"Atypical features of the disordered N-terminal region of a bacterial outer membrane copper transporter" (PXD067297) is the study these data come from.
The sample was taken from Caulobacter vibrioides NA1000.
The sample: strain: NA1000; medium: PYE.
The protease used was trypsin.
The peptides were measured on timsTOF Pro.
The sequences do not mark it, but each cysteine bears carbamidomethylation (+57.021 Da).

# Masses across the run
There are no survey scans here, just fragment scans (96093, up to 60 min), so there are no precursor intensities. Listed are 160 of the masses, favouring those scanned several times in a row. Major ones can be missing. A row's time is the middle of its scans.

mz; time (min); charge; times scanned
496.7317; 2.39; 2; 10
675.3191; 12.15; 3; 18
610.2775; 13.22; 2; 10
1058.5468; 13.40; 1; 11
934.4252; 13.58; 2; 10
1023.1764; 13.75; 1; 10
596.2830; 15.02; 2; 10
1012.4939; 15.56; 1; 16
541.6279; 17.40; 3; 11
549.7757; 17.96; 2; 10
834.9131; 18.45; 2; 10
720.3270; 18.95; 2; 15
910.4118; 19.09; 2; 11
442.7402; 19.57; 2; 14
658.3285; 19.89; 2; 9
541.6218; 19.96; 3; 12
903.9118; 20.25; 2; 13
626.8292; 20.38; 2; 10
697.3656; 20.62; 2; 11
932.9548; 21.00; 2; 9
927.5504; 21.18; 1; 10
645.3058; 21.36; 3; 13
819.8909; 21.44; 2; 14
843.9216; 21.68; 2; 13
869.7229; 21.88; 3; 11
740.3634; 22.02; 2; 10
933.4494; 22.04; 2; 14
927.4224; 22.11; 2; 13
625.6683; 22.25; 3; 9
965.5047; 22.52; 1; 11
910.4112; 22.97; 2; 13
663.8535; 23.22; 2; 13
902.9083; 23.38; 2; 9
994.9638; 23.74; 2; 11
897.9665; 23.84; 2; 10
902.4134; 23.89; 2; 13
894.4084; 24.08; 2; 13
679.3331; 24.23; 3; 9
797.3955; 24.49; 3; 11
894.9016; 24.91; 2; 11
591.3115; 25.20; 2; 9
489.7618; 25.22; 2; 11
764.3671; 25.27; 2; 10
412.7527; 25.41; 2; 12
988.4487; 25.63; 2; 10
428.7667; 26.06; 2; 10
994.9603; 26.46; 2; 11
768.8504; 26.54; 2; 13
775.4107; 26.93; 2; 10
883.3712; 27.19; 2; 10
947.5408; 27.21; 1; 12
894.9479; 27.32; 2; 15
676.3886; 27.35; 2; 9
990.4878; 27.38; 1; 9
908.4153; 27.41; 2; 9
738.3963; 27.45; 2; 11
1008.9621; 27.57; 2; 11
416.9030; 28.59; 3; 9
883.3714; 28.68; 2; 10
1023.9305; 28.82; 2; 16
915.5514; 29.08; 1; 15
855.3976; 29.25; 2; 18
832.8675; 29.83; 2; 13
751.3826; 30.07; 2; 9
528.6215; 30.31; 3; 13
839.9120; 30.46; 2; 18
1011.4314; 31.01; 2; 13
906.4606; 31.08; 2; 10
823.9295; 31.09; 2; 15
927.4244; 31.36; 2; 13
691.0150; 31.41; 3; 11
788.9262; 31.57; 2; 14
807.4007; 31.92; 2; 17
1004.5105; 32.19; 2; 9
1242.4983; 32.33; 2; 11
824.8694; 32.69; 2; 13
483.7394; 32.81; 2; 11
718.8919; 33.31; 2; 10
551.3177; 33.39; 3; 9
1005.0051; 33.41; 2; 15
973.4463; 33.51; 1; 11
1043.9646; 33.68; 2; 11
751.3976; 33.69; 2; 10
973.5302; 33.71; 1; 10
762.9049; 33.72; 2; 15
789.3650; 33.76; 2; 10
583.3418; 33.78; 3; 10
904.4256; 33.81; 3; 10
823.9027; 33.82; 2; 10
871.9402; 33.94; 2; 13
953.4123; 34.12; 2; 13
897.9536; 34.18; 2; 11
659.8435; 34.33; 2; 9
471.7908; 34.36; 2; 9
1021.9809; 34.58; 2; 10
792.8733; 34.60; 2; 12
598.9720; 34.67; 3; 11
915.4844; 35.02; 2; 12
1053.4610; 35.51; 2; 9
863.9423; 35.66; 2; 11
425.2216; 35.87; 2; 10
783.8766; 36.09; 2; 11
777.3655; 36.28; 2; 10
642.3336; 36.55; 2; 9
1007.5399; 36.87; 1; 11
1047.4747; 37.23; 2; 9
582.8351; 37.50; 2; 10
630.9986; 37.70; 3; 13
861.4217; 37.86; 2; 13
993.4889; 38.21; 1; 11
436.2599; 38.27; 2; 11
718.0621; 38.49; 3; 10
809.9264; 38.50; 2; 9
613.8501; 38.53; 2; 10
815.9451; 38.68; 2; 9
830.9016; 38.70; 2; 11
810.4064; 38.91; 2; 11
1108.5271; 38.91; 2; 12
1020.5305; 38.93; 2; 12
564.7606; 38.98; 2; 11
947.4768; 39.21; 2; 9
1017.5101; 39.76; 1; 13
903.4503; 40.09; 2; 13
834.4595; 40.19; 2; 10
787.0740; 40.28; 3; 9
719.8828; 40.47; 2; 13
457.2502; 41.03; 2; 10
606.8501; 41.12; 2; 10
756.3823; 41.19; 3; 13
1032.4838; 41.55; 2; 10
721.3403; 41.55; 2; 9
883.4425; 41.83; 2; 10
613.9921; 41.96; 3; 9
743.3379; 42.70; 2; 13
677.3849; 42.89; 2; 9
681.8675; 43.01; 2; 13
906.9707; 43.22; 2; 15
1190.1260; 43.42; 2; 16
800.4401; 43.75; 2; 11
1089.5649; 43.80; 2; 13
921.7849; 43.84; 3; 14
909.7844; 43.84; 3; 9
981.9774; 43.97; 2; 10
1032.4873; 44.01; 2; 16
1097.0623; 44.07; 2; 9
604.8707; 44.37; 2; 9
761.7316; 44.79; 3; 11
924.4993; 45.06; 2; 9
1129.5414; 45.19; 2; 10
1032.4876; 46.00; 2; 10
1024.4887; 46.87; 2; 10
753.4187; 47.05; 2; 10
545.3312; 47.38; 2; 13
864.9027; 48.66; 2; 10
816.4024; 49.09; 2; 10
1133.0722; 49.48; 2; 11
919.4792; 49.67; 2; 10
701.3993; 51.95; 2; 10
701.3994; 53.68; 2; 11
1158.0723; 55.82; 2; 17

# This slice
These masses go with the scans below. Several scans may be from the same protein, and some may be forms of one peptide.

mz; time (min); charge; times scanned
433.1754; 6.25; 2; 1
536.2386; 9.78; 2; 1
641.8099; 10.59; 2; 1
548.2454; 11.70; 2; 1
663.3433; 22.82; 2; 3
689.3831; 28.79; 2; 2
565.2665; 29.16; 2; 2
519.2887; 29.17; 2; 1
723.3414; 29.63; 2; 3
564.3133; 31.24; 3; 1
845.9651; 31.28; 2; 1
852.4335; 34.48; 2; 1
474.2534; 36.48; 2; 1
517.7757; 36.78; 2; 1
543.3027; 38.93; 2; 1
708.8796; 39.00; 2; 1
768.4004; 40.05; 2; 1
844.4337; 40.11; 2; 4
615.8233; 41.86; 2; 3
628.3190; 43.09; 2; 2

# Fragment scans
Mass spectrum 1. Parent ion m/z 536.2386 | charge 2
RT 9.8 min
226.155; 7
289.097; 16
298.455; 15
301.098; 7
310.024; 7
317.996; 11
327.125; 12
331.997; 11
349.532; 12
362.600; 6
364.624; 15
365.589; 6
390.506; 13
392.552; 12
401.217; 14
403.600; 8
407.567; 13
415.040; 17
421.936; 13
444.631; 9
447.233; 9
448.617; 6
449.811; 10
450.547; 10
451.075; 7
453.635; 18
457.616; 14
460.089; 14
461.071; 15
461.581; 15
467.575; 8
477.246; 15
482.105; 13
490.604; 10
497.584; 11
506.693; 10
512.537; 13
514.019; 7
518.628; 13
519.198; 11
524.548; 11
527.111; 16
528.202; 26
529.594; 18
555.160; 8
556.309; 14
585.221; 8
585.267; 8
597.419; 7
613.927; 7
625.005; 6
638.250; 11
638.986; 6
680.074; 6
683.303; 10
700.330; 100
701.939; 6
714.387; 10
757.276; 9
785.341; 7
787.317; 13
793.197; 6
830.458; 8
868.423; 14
Identified fragments: y3 +PER at 401.22; y6 +PSD at 700.33; y5-H2O at 585.27; y6-NH3 at 683.30
Top hit: ENGAPSDPER
Confidence: 0.60
Close rivals: something else (0.40)

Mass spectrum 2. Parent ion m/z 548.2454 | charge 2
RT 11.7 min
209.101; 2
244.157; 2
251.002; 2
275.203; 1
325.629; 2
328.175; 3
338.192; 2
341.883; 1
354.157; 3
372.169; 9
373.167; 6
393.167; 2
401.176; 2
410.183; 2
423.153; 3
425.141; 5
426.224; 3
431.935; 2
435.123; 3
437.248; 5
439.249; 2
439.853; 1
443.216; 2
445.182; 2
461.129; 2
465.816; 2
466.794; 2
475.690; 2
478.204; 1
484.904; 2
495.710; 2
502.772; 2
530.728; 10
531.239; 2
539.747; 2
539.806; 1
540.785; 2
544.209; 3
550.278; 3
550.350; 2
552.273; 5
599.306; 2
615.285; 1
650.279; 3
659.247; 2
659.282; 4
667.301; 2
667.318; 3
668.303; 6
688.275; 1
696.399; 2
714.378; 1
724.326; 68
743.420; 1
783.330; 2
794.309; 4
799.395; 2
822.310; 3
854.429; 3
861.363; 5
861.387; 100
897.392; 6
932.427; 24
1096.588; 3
Identified fragments: y3 +YVR at 437.25; y4 +D at 552.27; y5 +D at 667.30; y6 +G at 724.33; y7 +H at 861.39; y8 +A at 932.43; b3 +YAH at 372.17; b5 +GD at 544.21; b6 +D at 659.25; b7 +Y at 822.31; y5-NH3 at 650.28; b3-H2O at 354.16; a7 at 794.31; int. HGDD at 425.14
Top hit: YAHGDDYVR
Confidence: 0.99

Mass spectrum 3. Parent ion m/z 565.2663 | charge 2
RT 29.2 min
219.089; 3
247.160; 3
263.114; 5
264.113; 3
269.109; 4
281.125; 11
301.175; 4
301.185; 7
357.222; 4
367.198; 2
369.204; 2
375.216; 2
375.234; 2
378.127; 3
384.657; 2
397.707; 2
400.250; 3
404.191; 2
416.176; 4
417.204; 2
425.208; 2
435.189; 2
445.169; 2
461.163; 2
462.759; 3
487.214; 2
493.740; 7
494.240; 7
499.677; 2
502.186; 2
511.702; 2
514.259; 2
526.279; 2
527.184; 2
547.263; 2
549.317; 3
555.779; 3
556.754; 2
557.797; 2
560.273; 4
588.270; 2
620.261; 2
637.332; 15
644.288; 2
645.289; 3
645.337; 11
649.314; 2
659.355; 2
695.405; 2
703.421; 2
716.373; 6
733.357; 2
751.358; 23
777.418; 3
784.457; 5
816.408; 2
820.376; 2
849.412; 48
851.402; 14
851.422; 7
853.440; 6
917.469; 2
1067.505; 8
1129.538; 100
Identified fragments: y3 +LSR at 375.23; y5 +FD at 637.33; y7 +PD at 849.41; y7++ at 425.21; y8++ +H at 493.74; b2 +[Acetyl]-TH at 281.13; y3-H2O at 357.22; b2-H2O at 263.11; parent-NH3++ at 556.75; int. DFD at 378.13; int. PDFDL at 588.27; y8++ 13C at 494.24
Top hit: [Acetyl]-THPDFDLSR
Confidence: 0.98

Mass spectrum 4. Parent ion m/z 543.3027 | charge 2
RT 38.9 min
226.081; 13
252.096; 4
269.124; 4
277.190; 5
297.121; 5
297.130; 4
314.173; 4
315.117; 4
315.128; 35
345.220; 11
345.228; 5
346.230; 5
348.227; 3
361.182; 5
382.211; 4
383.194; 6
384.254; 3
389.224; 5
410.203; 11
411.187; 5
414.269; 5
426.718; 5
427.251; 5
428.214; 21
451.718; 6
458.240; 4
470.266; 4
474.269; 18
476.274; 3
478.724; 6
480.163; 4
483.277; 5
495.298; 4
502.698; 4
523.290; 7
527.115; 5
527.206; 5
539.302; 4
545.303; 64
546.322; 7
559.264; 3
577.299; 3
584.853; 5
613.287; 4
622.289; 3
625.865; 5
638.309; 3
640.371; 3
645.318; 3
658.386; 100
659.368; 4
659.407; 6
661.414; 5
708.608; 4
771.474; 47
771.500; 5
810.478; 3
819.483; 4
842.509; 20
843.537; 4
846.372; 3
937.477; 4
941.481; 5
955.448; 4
Identified fragments: y3 +LGR at 345.23; y4 +E at 474.27; y5 +A at 545.30; y6 +L at 658.39; y7 +I at 771.47; y8 +A at 842.51; b3 +ENA at 315.13; b4 +I at 428.21; y6-H2O at 640.37; y9-NH3++ at 470.27; b2-H2O at 226.08; b3-H2O at 297.12; b4-H2O at 410.20; b4-NH3 at 411.19; b5-H2O at 523.29; int. LAE at 314.17
Top hit: ENAILAELGR
Confidence: 0.99

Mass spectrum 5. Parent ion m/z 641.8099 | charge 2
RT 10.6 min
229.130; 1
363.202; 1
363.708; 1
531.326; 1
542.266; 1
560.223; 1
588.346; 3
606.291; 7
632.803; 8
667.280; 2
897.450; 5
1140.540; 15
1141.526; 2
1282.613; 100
Identified fragments: y5 at 531.33; y6 +G at 588.35; y7++ +H at 363.20; y9 +GD at 897.45; y11++ +GE at 542.27; y12 +G at 1140.54; y13++ +A at 606.29; y2-NH3 at 229.13; parent-H2O++ at 632.80; parent at 1282.61
Top hit: AAGGEGDHGTALAR
Confidence: 0.99

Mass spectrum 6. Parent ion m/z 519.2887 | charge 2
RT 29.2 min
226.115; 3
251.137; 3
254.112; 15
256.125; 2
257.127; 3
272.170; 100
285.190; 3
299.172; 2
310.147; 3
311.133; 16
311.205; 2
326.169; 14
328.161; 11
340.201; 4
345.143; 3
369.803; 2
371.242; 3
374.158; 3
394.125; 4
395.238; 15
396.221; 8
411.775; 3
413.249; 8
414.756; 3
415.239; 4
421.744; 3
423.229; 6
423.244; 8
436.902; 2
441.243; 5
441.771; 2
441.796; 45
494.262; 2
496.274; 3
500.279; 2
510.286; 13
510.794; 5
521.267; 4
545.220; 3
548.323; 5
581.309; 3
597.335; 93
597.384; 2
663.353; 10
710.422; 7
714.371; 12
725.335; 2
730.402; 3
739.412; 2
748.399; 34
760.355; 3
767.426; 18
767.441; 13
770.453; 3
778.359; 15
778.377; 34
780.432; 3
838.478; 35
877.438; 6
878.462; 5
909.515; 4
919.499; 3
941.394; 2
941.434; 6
Identified fragments: y2 +PR at 272.17; y4 +LD at 500.28; y5 +P at 597.34; y5++ at 299.17; y6 +L at 710.42; y7 +G at 767.44; y8 +A at 838.48; y9 +A at 909.52; b4 at 328.16; b5 +L at 441.24; b3-NH3 at 254.11; b4-H2O at 310.15; b4-NH3 at 311.13; b5-H2O at 423.23; b6-NH3 at 521.27; b8-H2O at 748.40; a5 at 413.25; parent-H2O++ at 510.29; int. PLD at 326.17
Top hit: QAAGLPLDPR
Confidence: 0.99

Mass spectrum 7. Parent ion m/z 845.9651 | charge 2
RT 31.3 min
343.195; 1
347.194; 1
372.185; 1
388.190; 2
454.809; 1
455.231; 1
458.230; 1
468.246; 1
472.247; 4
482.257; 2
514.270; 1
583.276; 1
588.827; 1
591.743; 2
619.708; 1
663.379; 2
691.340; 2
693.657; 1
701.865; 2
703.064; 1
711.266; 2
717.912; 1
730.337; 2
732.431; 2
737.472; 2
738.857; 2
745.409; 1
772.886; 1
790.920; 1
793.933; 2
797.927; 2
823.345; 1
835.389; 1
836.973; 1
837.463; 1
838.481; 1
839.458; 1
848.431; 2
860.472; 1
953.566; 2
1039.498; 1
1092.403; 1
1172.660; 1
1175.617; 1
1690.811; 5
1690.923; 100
Identified fragments: y6 at 737.47; y8 +DT at 953.57; y13++ at 717.91; b9-H2O at 835.39; b14-NH3++ at 701.87; parent-H2O++ at 836.97; parent-NH3++ at 837.46; parent at 1690.92
Top hit: ANAGPVEVDTVPLRPR
Confidence: 0.60
Close rivals: something else (0.40)

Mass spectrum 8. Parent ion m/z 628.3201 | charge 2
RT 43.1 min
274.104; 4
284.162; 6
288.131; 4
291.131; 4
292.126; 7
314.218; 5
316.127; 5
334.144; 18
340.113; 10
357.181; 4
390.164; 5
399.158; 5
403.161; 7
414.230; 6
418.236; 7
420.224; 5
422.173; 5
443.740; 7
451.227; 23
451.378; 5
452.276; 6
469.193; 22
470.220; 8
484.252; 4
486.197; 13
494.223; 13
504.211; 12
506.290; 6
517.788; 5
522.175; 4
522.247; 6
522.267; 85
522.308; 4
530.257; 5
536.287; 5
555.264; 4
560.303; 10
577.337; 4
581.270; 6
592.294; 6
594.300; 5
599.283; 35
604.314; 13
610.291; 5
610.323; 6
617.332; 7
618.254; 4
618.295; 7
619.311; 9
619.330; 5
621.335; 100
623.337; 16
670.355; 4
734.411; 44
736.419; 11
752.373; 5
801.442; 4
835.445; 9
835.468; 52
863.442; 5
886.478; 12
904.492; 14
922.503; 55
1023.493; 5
Identified fragments: y3 +FER at 451.23; y4 +A at 522.27; y5 +V at 621.34; y6 +L at 734.41; y7 +T at 835.47; y7++ at 418.24; y8 +S at 922.50; b3 +EGF at 334.14; y5-NH3 at 604.31; y8-H2O at 904.49; b3-H2O at 316.13; b4-H2O at 403.16; b5-H2O at 504.21; parent-H2O++ at 619.31
Top hit: EGFSTLVAFER
Confidence: 0.99

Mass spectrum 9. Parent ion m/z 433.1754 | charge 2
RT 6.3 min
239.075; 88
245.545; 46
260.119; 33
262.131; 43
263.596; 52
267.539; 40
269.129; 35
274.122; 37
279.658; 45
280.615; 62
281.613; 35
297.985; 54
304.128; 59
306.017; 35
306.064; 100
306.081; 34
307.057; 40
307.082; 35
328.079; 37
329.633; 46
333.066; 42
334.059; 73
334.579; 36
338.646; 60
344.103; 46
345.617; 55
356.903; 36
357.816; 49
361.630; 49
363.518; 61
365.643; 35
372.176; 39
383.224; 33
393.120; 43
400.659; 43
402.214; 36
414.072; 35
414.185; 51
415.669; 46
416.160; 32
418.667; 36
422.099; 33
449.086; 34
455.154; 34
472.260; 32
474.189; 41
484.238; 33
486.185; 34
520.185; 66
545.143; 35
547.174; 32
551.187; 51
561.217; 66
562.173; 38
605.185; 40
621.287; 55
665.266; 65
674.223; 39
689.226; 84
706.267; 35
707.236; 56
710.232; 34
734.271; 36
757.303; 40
Identified fragments: nothing assigned
Top hit: no peptide assigned

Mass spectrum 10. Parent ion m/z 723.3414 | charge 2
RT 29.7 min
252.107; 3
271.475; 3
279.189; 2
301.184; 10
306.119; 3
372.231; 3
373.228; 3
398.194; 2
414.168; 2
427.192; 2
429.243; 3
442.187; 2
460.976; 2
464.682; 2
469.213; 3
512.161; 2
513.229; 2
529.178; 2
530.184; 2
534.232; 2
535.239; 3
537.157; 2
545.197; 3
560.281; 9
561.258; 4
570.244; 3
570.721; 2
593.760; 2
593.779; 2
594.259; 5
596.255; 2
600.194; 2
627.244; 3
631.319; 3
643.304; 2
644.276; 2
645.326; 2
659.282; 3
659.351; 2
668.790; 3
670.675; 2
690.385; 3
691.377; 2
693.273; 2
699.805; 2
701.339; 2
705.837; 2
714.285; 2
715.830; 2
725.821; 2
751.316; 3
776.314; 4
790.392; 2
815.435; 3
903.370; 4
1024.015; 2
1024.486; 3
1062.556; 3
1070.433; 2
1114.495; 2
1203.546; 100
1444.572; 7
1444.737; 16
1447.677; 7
Identified fragments: y3 +PGK at 301.18; y5 +GA at 429.24; y6 +M at 560.28; y7 +V at 659.35; y8 +M at 790.39; y12 at 1203.55; y12-NH3++ at 593.76; int. PDNSM at 545.20
Top hit: EIPDNSMVMGAPGK
Confidence: 0.99

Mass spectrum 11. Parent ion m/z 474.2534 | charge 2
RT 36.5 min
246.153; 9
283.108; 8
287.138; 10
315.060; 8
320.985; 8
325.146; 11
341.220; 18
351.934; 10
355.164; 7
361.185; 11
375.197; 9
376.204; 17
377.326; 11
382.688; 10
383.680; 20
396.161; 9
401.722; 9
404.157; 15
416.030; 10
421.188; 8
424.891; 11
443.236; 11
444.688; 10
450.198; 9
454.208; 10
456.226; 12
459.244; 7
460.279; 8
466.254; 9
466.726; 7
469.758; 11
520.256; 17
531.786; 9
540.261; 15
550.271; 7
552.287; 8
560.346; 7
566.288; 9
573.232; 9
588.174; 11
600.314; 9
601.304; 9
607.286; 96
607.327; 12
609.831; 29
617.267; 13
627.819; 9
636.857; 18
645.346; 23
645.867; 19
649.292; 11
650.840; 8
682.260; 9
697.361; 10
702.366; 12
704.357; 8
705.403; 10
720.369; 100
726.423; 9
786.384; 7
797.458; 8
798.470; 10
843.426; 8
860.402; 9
Identified fragments: y3 +MDR at 421.19; y4 +V at 520.26; y5 +S at 607.29; y6 +L at 720.37; b3 +NLL at 341.22; y3-NH3 at 404.16; y6-H2O at 702.37
Top hit: NLLSVMDR
Confidence: 0.95

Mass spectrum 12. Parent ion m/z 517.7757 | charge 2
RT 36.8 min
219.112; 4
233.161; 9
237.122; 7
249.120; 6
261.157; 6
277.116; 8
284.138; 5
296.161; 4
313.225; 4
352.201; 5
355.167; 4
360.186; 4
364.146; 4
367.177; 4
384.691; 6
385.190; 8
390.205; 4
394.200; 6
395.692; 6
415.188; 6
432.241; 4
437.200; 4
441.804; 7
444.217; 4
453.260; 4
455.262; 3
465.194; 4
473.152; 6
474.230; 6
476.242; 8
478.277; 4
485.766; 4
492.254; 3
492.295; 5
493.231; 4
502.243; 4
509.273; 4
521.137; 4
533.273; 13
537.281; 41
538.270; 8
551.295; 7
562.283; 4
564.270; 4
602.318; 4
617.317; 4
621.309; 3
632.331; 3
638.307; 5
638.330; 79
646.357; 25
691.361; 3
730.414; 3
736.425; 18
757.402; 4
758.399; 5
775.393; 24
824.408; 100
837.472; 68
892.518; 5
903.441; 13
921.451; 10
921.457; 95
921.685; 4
Identified fragments: y3 +QSR at 390.21; y4 +F at 537.28; y5 +T at 638.33; y6 +W at 824.41; y7 +P at 921.46; y5-NH3 at 621.31; y7-H2O at 903.44; int. PWT-H2O at 367.18; int. PWT at 385.19
Top hit: LPWTFQSR
Confidence: 0.99

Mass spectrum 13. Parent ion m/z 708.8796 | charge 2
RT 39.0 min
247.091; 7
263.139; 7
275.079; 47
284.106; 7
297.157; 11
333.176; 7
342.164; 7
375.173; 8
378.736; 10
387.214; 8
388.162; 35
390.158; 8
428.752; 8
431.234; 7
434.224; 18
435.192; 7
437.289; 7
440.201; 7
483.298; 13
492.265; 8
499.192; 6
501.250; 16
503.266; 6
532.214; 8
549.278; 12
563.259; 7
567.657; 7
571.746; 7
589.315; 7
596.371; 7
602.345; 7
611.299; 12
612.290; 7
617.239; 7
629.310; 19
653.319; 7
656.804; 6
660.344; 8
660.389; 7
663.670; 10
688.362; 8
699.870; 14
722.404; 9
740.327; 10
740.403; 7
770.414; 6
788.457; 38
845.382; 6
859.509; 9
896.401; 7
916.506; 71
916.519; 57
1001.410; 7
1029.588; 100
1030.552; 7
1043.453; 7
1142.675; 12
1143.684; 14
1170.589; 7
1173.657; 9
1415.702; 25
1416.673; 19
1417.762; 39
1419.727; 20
Identified fragments: y3 +EGK at 333.18; y4 +T at 434.22; y6 +LI at 660.39; y8 +GA at 788.46; y10 +GA at 916.51; y11 +I at 1029.59; y12 +L at 1142.68; b2 +NC at 275.08; b3 +L at 388.16; b4 +I at 501.25; b6 +GA at 629.31; b6-H2O at 611.30; b6-NH3 at 612.29; b8-NH3 at 740.33; a2 at 247.09; parent-H2O++ at 699.87; y12 13C at 1143.68
Top hit: NCLIGAGALITEGK
Confidence: 0.99

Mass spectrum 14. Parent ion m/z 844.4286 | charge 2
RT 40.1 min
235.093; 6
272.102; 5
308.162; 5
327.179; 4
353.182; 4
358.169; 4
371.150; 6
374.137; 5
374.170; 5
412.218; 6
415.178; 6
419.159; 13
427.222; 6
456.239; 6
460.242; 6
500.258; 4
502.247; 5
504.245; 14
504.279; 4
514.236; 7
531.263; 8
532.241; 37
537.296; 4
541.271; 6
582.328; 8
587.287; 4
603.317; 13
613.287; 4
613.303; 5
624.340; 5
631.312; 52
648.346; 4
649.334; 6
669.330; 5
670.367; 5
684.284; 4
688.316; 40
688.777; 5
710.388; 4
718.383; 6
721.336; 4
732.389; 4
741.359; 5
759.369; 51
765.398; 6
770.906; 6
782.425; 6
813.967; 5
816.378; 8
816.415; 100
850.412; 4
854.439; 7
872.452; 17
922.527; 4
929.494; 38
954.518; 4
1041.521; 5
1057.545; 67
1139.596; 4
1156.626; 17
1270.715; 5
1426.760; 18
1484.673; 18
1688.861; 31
Identified fragments: y2 +SE at 235.09; y7 at 688.32; y8 +K at 816.42; y9 +I at 929.49; y10 +Q at 1057.55; y11 +V at 1156.63; y14++ +MEL at 765.40; b4 at 419.16; b5 +L at 532.24; b6 +V at 631.31; b7 +Q at 759.37; b8 +I at 872.45; b15++ at 770.91; y9-H2O++ at 456.24; y11-NH3 at 1139.60; b3-H2O at 272.10; b5-H2O at 514.24; b6-H2O at 613.30; b7-H2O at 741.36; b8-H2O at 854.44; b14-H2O++ at 718.38; a5 at 504.25; a6 at 603.32; int. KPGE at 412.22
Top hit: TGMELVQIKPGEGISE
Confidence: 0.99

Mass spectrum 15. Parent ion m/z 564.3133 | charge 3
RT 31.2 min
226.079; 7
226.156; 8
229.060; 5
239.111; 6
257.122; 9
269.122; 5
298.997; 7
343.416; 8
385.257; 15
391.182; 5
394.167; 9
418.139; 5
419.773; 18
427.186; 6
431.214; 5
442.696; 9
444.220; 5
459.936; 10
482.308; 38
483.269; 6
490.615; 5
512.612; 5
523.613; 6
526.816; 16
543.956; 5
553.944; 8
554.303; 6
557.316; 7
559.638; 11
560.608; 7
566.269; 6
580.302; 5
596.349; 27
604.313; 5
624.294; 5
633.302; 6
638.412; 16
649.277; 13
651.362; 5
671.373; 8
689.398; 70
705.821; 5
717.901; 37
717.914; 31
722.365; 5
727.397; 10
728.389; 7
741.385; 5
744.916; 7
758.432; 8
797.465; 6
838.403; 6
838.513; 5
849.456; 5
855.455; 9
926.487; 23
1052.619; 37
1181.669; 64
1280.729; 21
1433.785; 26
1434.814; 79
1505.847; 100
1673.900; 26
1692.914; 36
Identified fragments: y5 at 638.41; y7 +TV at 838.51; y7++ at 419.77; y9 +VD at 1052.62; y9++ at 526.82; y10 +E at 1181.67; y11 +V at 1280.73; y12++ +P at 689.40; y13 +G at 1434.81; y13++ at 717.90; y14 +A at 1505.85; b3 +ANA at 257.12; y14-NH3++ at 744.92; b3-H2O at 239.11; b5-NH3 at 394.17
Top hit: ANAGPVEVDTVPLRPR
Confidence: 0.98

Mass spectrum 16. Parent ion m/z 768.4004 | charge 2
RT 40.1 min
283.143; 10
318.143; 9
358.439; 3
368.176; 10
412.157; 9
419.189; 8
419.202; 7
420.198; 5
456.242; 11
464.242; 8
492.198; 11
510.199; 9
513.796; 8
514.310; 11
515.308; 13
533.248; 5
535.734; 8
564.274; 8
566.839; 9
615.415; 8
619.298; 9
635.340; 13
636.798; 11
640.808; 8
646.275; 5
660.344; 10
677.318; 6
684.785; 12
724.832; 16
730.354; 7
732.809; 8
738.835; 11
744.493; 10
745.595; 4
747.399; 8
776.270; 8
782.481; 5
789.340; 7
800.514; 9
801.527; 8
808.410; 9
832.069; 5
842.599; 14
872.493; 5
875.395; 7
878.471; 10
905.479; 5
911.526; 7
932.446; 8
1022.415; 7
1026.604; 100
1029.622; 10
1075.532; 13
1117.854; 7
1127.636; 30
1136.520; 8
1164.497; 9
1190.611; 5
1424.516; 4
Identified fragments: y5 at 615.42; y9 at 1026.60; y9++ at 513.80; y10 +T at 1127.64; b4 at 510.20; b9 at 1022.42; y7-H2O at 782.48; y8-H2O at 911.53; y11-H2O++ at 635.34; b4-H2O at 492.20
Top hit: TFCTPEANTLILR
Confidence: 0.90

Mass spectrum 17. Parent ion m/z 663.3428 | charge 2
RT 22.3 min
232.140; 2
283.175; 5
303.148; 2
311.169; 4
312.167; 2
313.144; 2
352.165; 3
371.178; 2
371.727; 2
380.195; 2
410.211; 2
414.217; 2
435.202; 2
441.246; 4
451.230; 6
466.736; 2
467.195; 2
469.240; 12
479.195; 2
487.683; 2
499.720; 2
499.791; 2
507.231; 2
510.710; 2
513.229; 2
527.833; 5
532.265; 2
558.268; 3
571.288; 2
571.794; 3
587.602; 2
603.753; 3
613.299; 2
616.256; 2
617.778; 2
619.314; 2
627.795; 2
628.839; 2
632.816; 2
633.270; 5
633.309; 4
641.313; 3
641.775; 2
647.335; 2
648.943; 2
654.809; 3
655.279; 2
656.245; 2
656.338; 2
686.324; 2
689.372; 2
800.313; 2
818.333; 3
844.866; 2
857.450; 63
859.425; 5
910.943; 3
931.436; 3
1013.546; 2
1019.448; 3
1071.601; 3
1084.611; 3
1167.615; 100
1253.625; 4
Identified fragments: y2 +GR at 232.14; y8 at 857.45; y10 +GV at 1013.55; y12 +PG at 1167.62; b6 at 469.24; y13-NH3++ at 619.31; b5-H2O at 352.17; b6-H2O at 451.23; a6 at 441.25; int. PNTEA at 513.23
Top hit: ASPGGVPNTEAIGR
Confidence: 0.35
Close rivals: something else (0.65)

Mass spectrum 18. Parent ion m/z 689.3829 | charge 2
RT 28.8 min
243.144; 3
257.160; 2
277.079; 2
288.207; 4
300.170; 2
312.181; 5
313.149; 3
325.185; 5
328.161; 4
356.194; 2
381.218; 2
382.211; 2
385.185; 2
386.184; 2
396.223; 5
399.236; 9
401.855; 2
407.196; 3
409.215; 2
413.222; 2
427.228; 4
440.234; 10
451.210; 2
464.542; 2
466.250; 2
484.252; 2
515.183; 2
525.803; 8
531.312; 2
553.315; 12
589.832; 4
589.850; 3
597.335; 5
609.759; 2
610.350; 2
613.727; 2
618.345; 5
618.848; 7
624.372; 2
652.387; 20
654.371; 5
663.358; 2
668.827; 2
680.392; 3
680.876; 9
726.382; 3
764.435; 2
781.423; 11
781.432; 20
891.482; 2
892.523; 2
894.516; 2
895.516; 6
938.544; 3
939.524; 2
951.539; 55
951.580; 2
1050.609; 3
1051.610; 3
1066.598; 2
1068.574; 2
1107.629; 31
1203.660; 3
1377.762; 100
Identified fragments: y2 +HR at 312.18; y3 +Q at 440.23; y4 +I at 553.32; y5 +V at 652.39; y6 +E at 781.43; y7 +L at 894.52; y8 +G at 951.54; y9 +V at 1050.61; y9++ at 525.80; y10 +G at 1107.63; y11++ +A at 589.83; y12++ +G at 618.35; b5 at 328.16; b6 +V at 427.23; b7 +G at 484.25; b8 +L at 597.34; b9 +E at 726.38; b11 +VI at 938.54; b12 +Q at 1066.60; b13 +H at 1203.66; b6-H2O at 409.22; a6 at 399.24; parent-H2O++ at 680.39; parent-NH3++ at 680.88; parent at 1377.76; y12++ 13C at 618.85; y9 13C at 1051.61
Top hit: AAGAGVGLEVIQHR
Confidence: 0.99

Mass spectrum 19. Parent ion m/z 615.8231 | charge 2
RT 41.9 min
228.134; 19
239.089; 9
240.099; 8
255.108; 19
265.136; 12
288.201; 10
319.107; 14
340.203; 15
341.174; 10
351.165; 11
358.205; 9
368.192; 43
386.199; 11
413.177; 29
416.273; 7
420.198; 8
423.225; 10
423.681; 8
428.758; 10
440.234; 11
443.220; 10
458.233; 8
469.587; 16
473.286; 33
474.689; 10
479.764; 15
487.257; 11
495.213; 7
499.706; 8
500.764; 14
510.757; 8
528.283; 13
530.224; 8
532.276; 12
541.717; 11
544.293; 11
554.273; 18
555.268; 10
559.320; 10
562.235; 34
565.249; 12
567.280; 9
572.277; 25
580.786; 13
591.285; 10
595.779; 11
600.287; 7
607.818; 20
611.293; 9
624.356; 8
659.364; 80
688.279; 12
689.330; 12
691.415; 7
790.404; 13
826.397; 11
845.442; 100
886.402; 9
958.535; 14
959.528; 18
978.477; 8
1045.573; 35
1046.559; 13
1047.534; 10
Identified fragments: y5 at 473.29; y6 +W at 659.36; y7 +W at 845.44; y7++ at 423.23; y8 +I at 958.54; y8++ at 479.76; y9 +S at 1045.57; b4 at 386.20; b5 +W at 572.28; b3-H2O at 255.11; b4-H2O at 368.19; b5-H2O at 554.27; a5 at 544.29; int. GAV at 228.13
Top hit: NASIWWGAVAR
Confidence: 0.99

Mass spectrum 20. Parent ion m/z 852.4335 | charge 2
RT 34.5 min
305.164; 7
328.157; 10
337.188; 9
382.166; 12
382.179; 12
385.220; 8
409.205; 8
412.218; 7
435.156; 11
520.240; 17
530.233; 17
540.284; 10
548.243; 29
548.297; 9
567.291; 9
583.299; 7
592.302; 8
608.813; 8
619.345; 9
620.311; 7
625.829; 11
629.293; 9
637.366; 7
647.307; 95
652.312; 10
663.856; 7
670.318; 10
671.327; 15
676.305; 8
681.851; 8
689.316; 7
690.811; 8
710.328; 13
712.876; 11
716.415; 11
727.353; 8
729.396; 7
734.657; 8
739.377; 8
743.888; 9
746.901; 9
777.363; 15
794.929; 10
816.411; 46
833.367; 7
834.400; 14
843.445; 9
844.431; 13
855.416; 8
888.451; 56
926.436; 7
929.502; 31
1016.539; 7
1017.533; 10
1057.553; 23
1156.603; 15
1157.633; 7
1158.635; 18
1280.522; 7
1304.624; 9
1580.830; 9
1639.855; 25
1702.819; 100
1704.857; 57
Compared with scan 14, the neutral mass is about 16.01 Da heavier. The peaks in common include scan 14's y8, y9 and y10. Shifted by that mass: that scan's b5 to 548.24, b6 to 647.31, b8 to 888.45.
Identified fragments: y8 at 816.41; y9 +I at 929.50; y10 +Q at 1057.55; b4 at 435.16; b5 +L at 548.24; b6 +V at 647.31; b8 +QI at 888.45; b9 +K at 1016.54; b5-H2O at 530.23; b6-H2O at 629.29; b10-H2O++ at 548.30; a5 at 520.24; int. KPGE at 412.22
Top hit: TGM[Oxidation]ELVQIKPGEGISE
Confidence: 0.90

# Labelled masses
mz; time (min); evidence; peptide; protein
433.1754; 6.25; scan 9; unknown; -
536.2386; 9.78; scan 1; ENGAPSDPER (uncertain); ldpF, if the peptide is right
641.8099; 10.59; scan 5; AAGGEGDHGTALAR; Conserved membrane spanning protein (A0A0H3CE02)
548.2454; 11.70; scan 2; YAHGDDYVR; SAM-dependent methyltransferase (A0A0H3CA07)
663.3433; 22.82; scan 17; ASPGGVPNTEAIGR (only a guess); nuoJ, if the peptide is right
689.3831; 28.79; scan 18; AAGAGVGLEVIQHR; SAM-dependent methyltransferase (A0A0H3CA07)
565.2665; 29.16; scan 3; [Acetyl]-THPDFDLSR; Uncharacterized protein (A0A0H3C6S5)
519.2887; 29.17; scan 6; QAAGLPLDPR; Uncharacterized protein (A0A0H3C6S5)
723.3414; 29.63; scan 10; EIPDNSMVMGAPGK; Gamma carbonic anhydrase family protein (A0A0H3CCX8)
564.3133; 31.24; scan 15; ANAGPVEVDTVPLRPR; Uncharacterized protein (A0A0H3C6S5)
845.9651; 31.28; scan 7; ANAGPVEVDTVPLRPR (uncertain); Uncharacterized protein (A0A0H3C6S5), if the peptide is right
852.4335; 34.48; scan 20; TGM[Oxidation]ELVQIKPGEGISE; nuoJ
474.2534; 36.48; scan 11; NLLSVMDR; histidine kinase (A0A0H3CCG2)
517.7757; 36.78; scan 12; LPWTFQSR; Conserved membrane spanning protein (A0A0H3CE02)
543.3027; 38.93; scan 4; ENAILAELGR; ldpF
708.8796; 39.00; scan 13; NCLIGAGALITEGK; Gamma carbonic anhydrase family protein (A0A0H3CCX8)
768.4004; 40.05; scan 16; TFCTPEANTLILR; Uncharacterized protein (A0A0H3C6S5)
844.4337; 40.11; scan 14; TGMELVQIKPGEGISE; nuoJ
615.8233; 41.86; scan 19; NASIWWGAVAR; Gamma carbonic anhydrase family protein (A0A0H3CCX8)
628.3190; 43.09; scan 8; EGFSTLVAFER; SAM-dependent methyltransferase (A0A0H3CA07)

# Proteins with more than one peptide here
- Scans 2, 8 and 18: 3 peptides of SAM-dependent methyltransferase (CCNA_02530, A0A0H3CA07). These scans cover residues 152-162 and 354-376 of its 401 residues.
- Scans 3, 6, 15 and 16: 4 peptides of Uncharacterized protein (CCNA_00906, A0A0H3C6S5). These scans cover residues 2-10, 92-104, 118-133 and 288-297 of its 304 residues. Scan 7 may belong here too.
- Scans 5 and 12: 2 peptides of Conserved membrane spanning protein (CCNA_03122, A0A0H3CE02). These scans cover residues 78-91 and 149-156 of its 225 residues.
- Scans 10, 13 and 19: 3 peptides of Gamma carbonic anhydrase family protein (CCNA_02726, A0A0H3CCX8). These scans cover residues 36-46 and 114-141 of its 176 residues.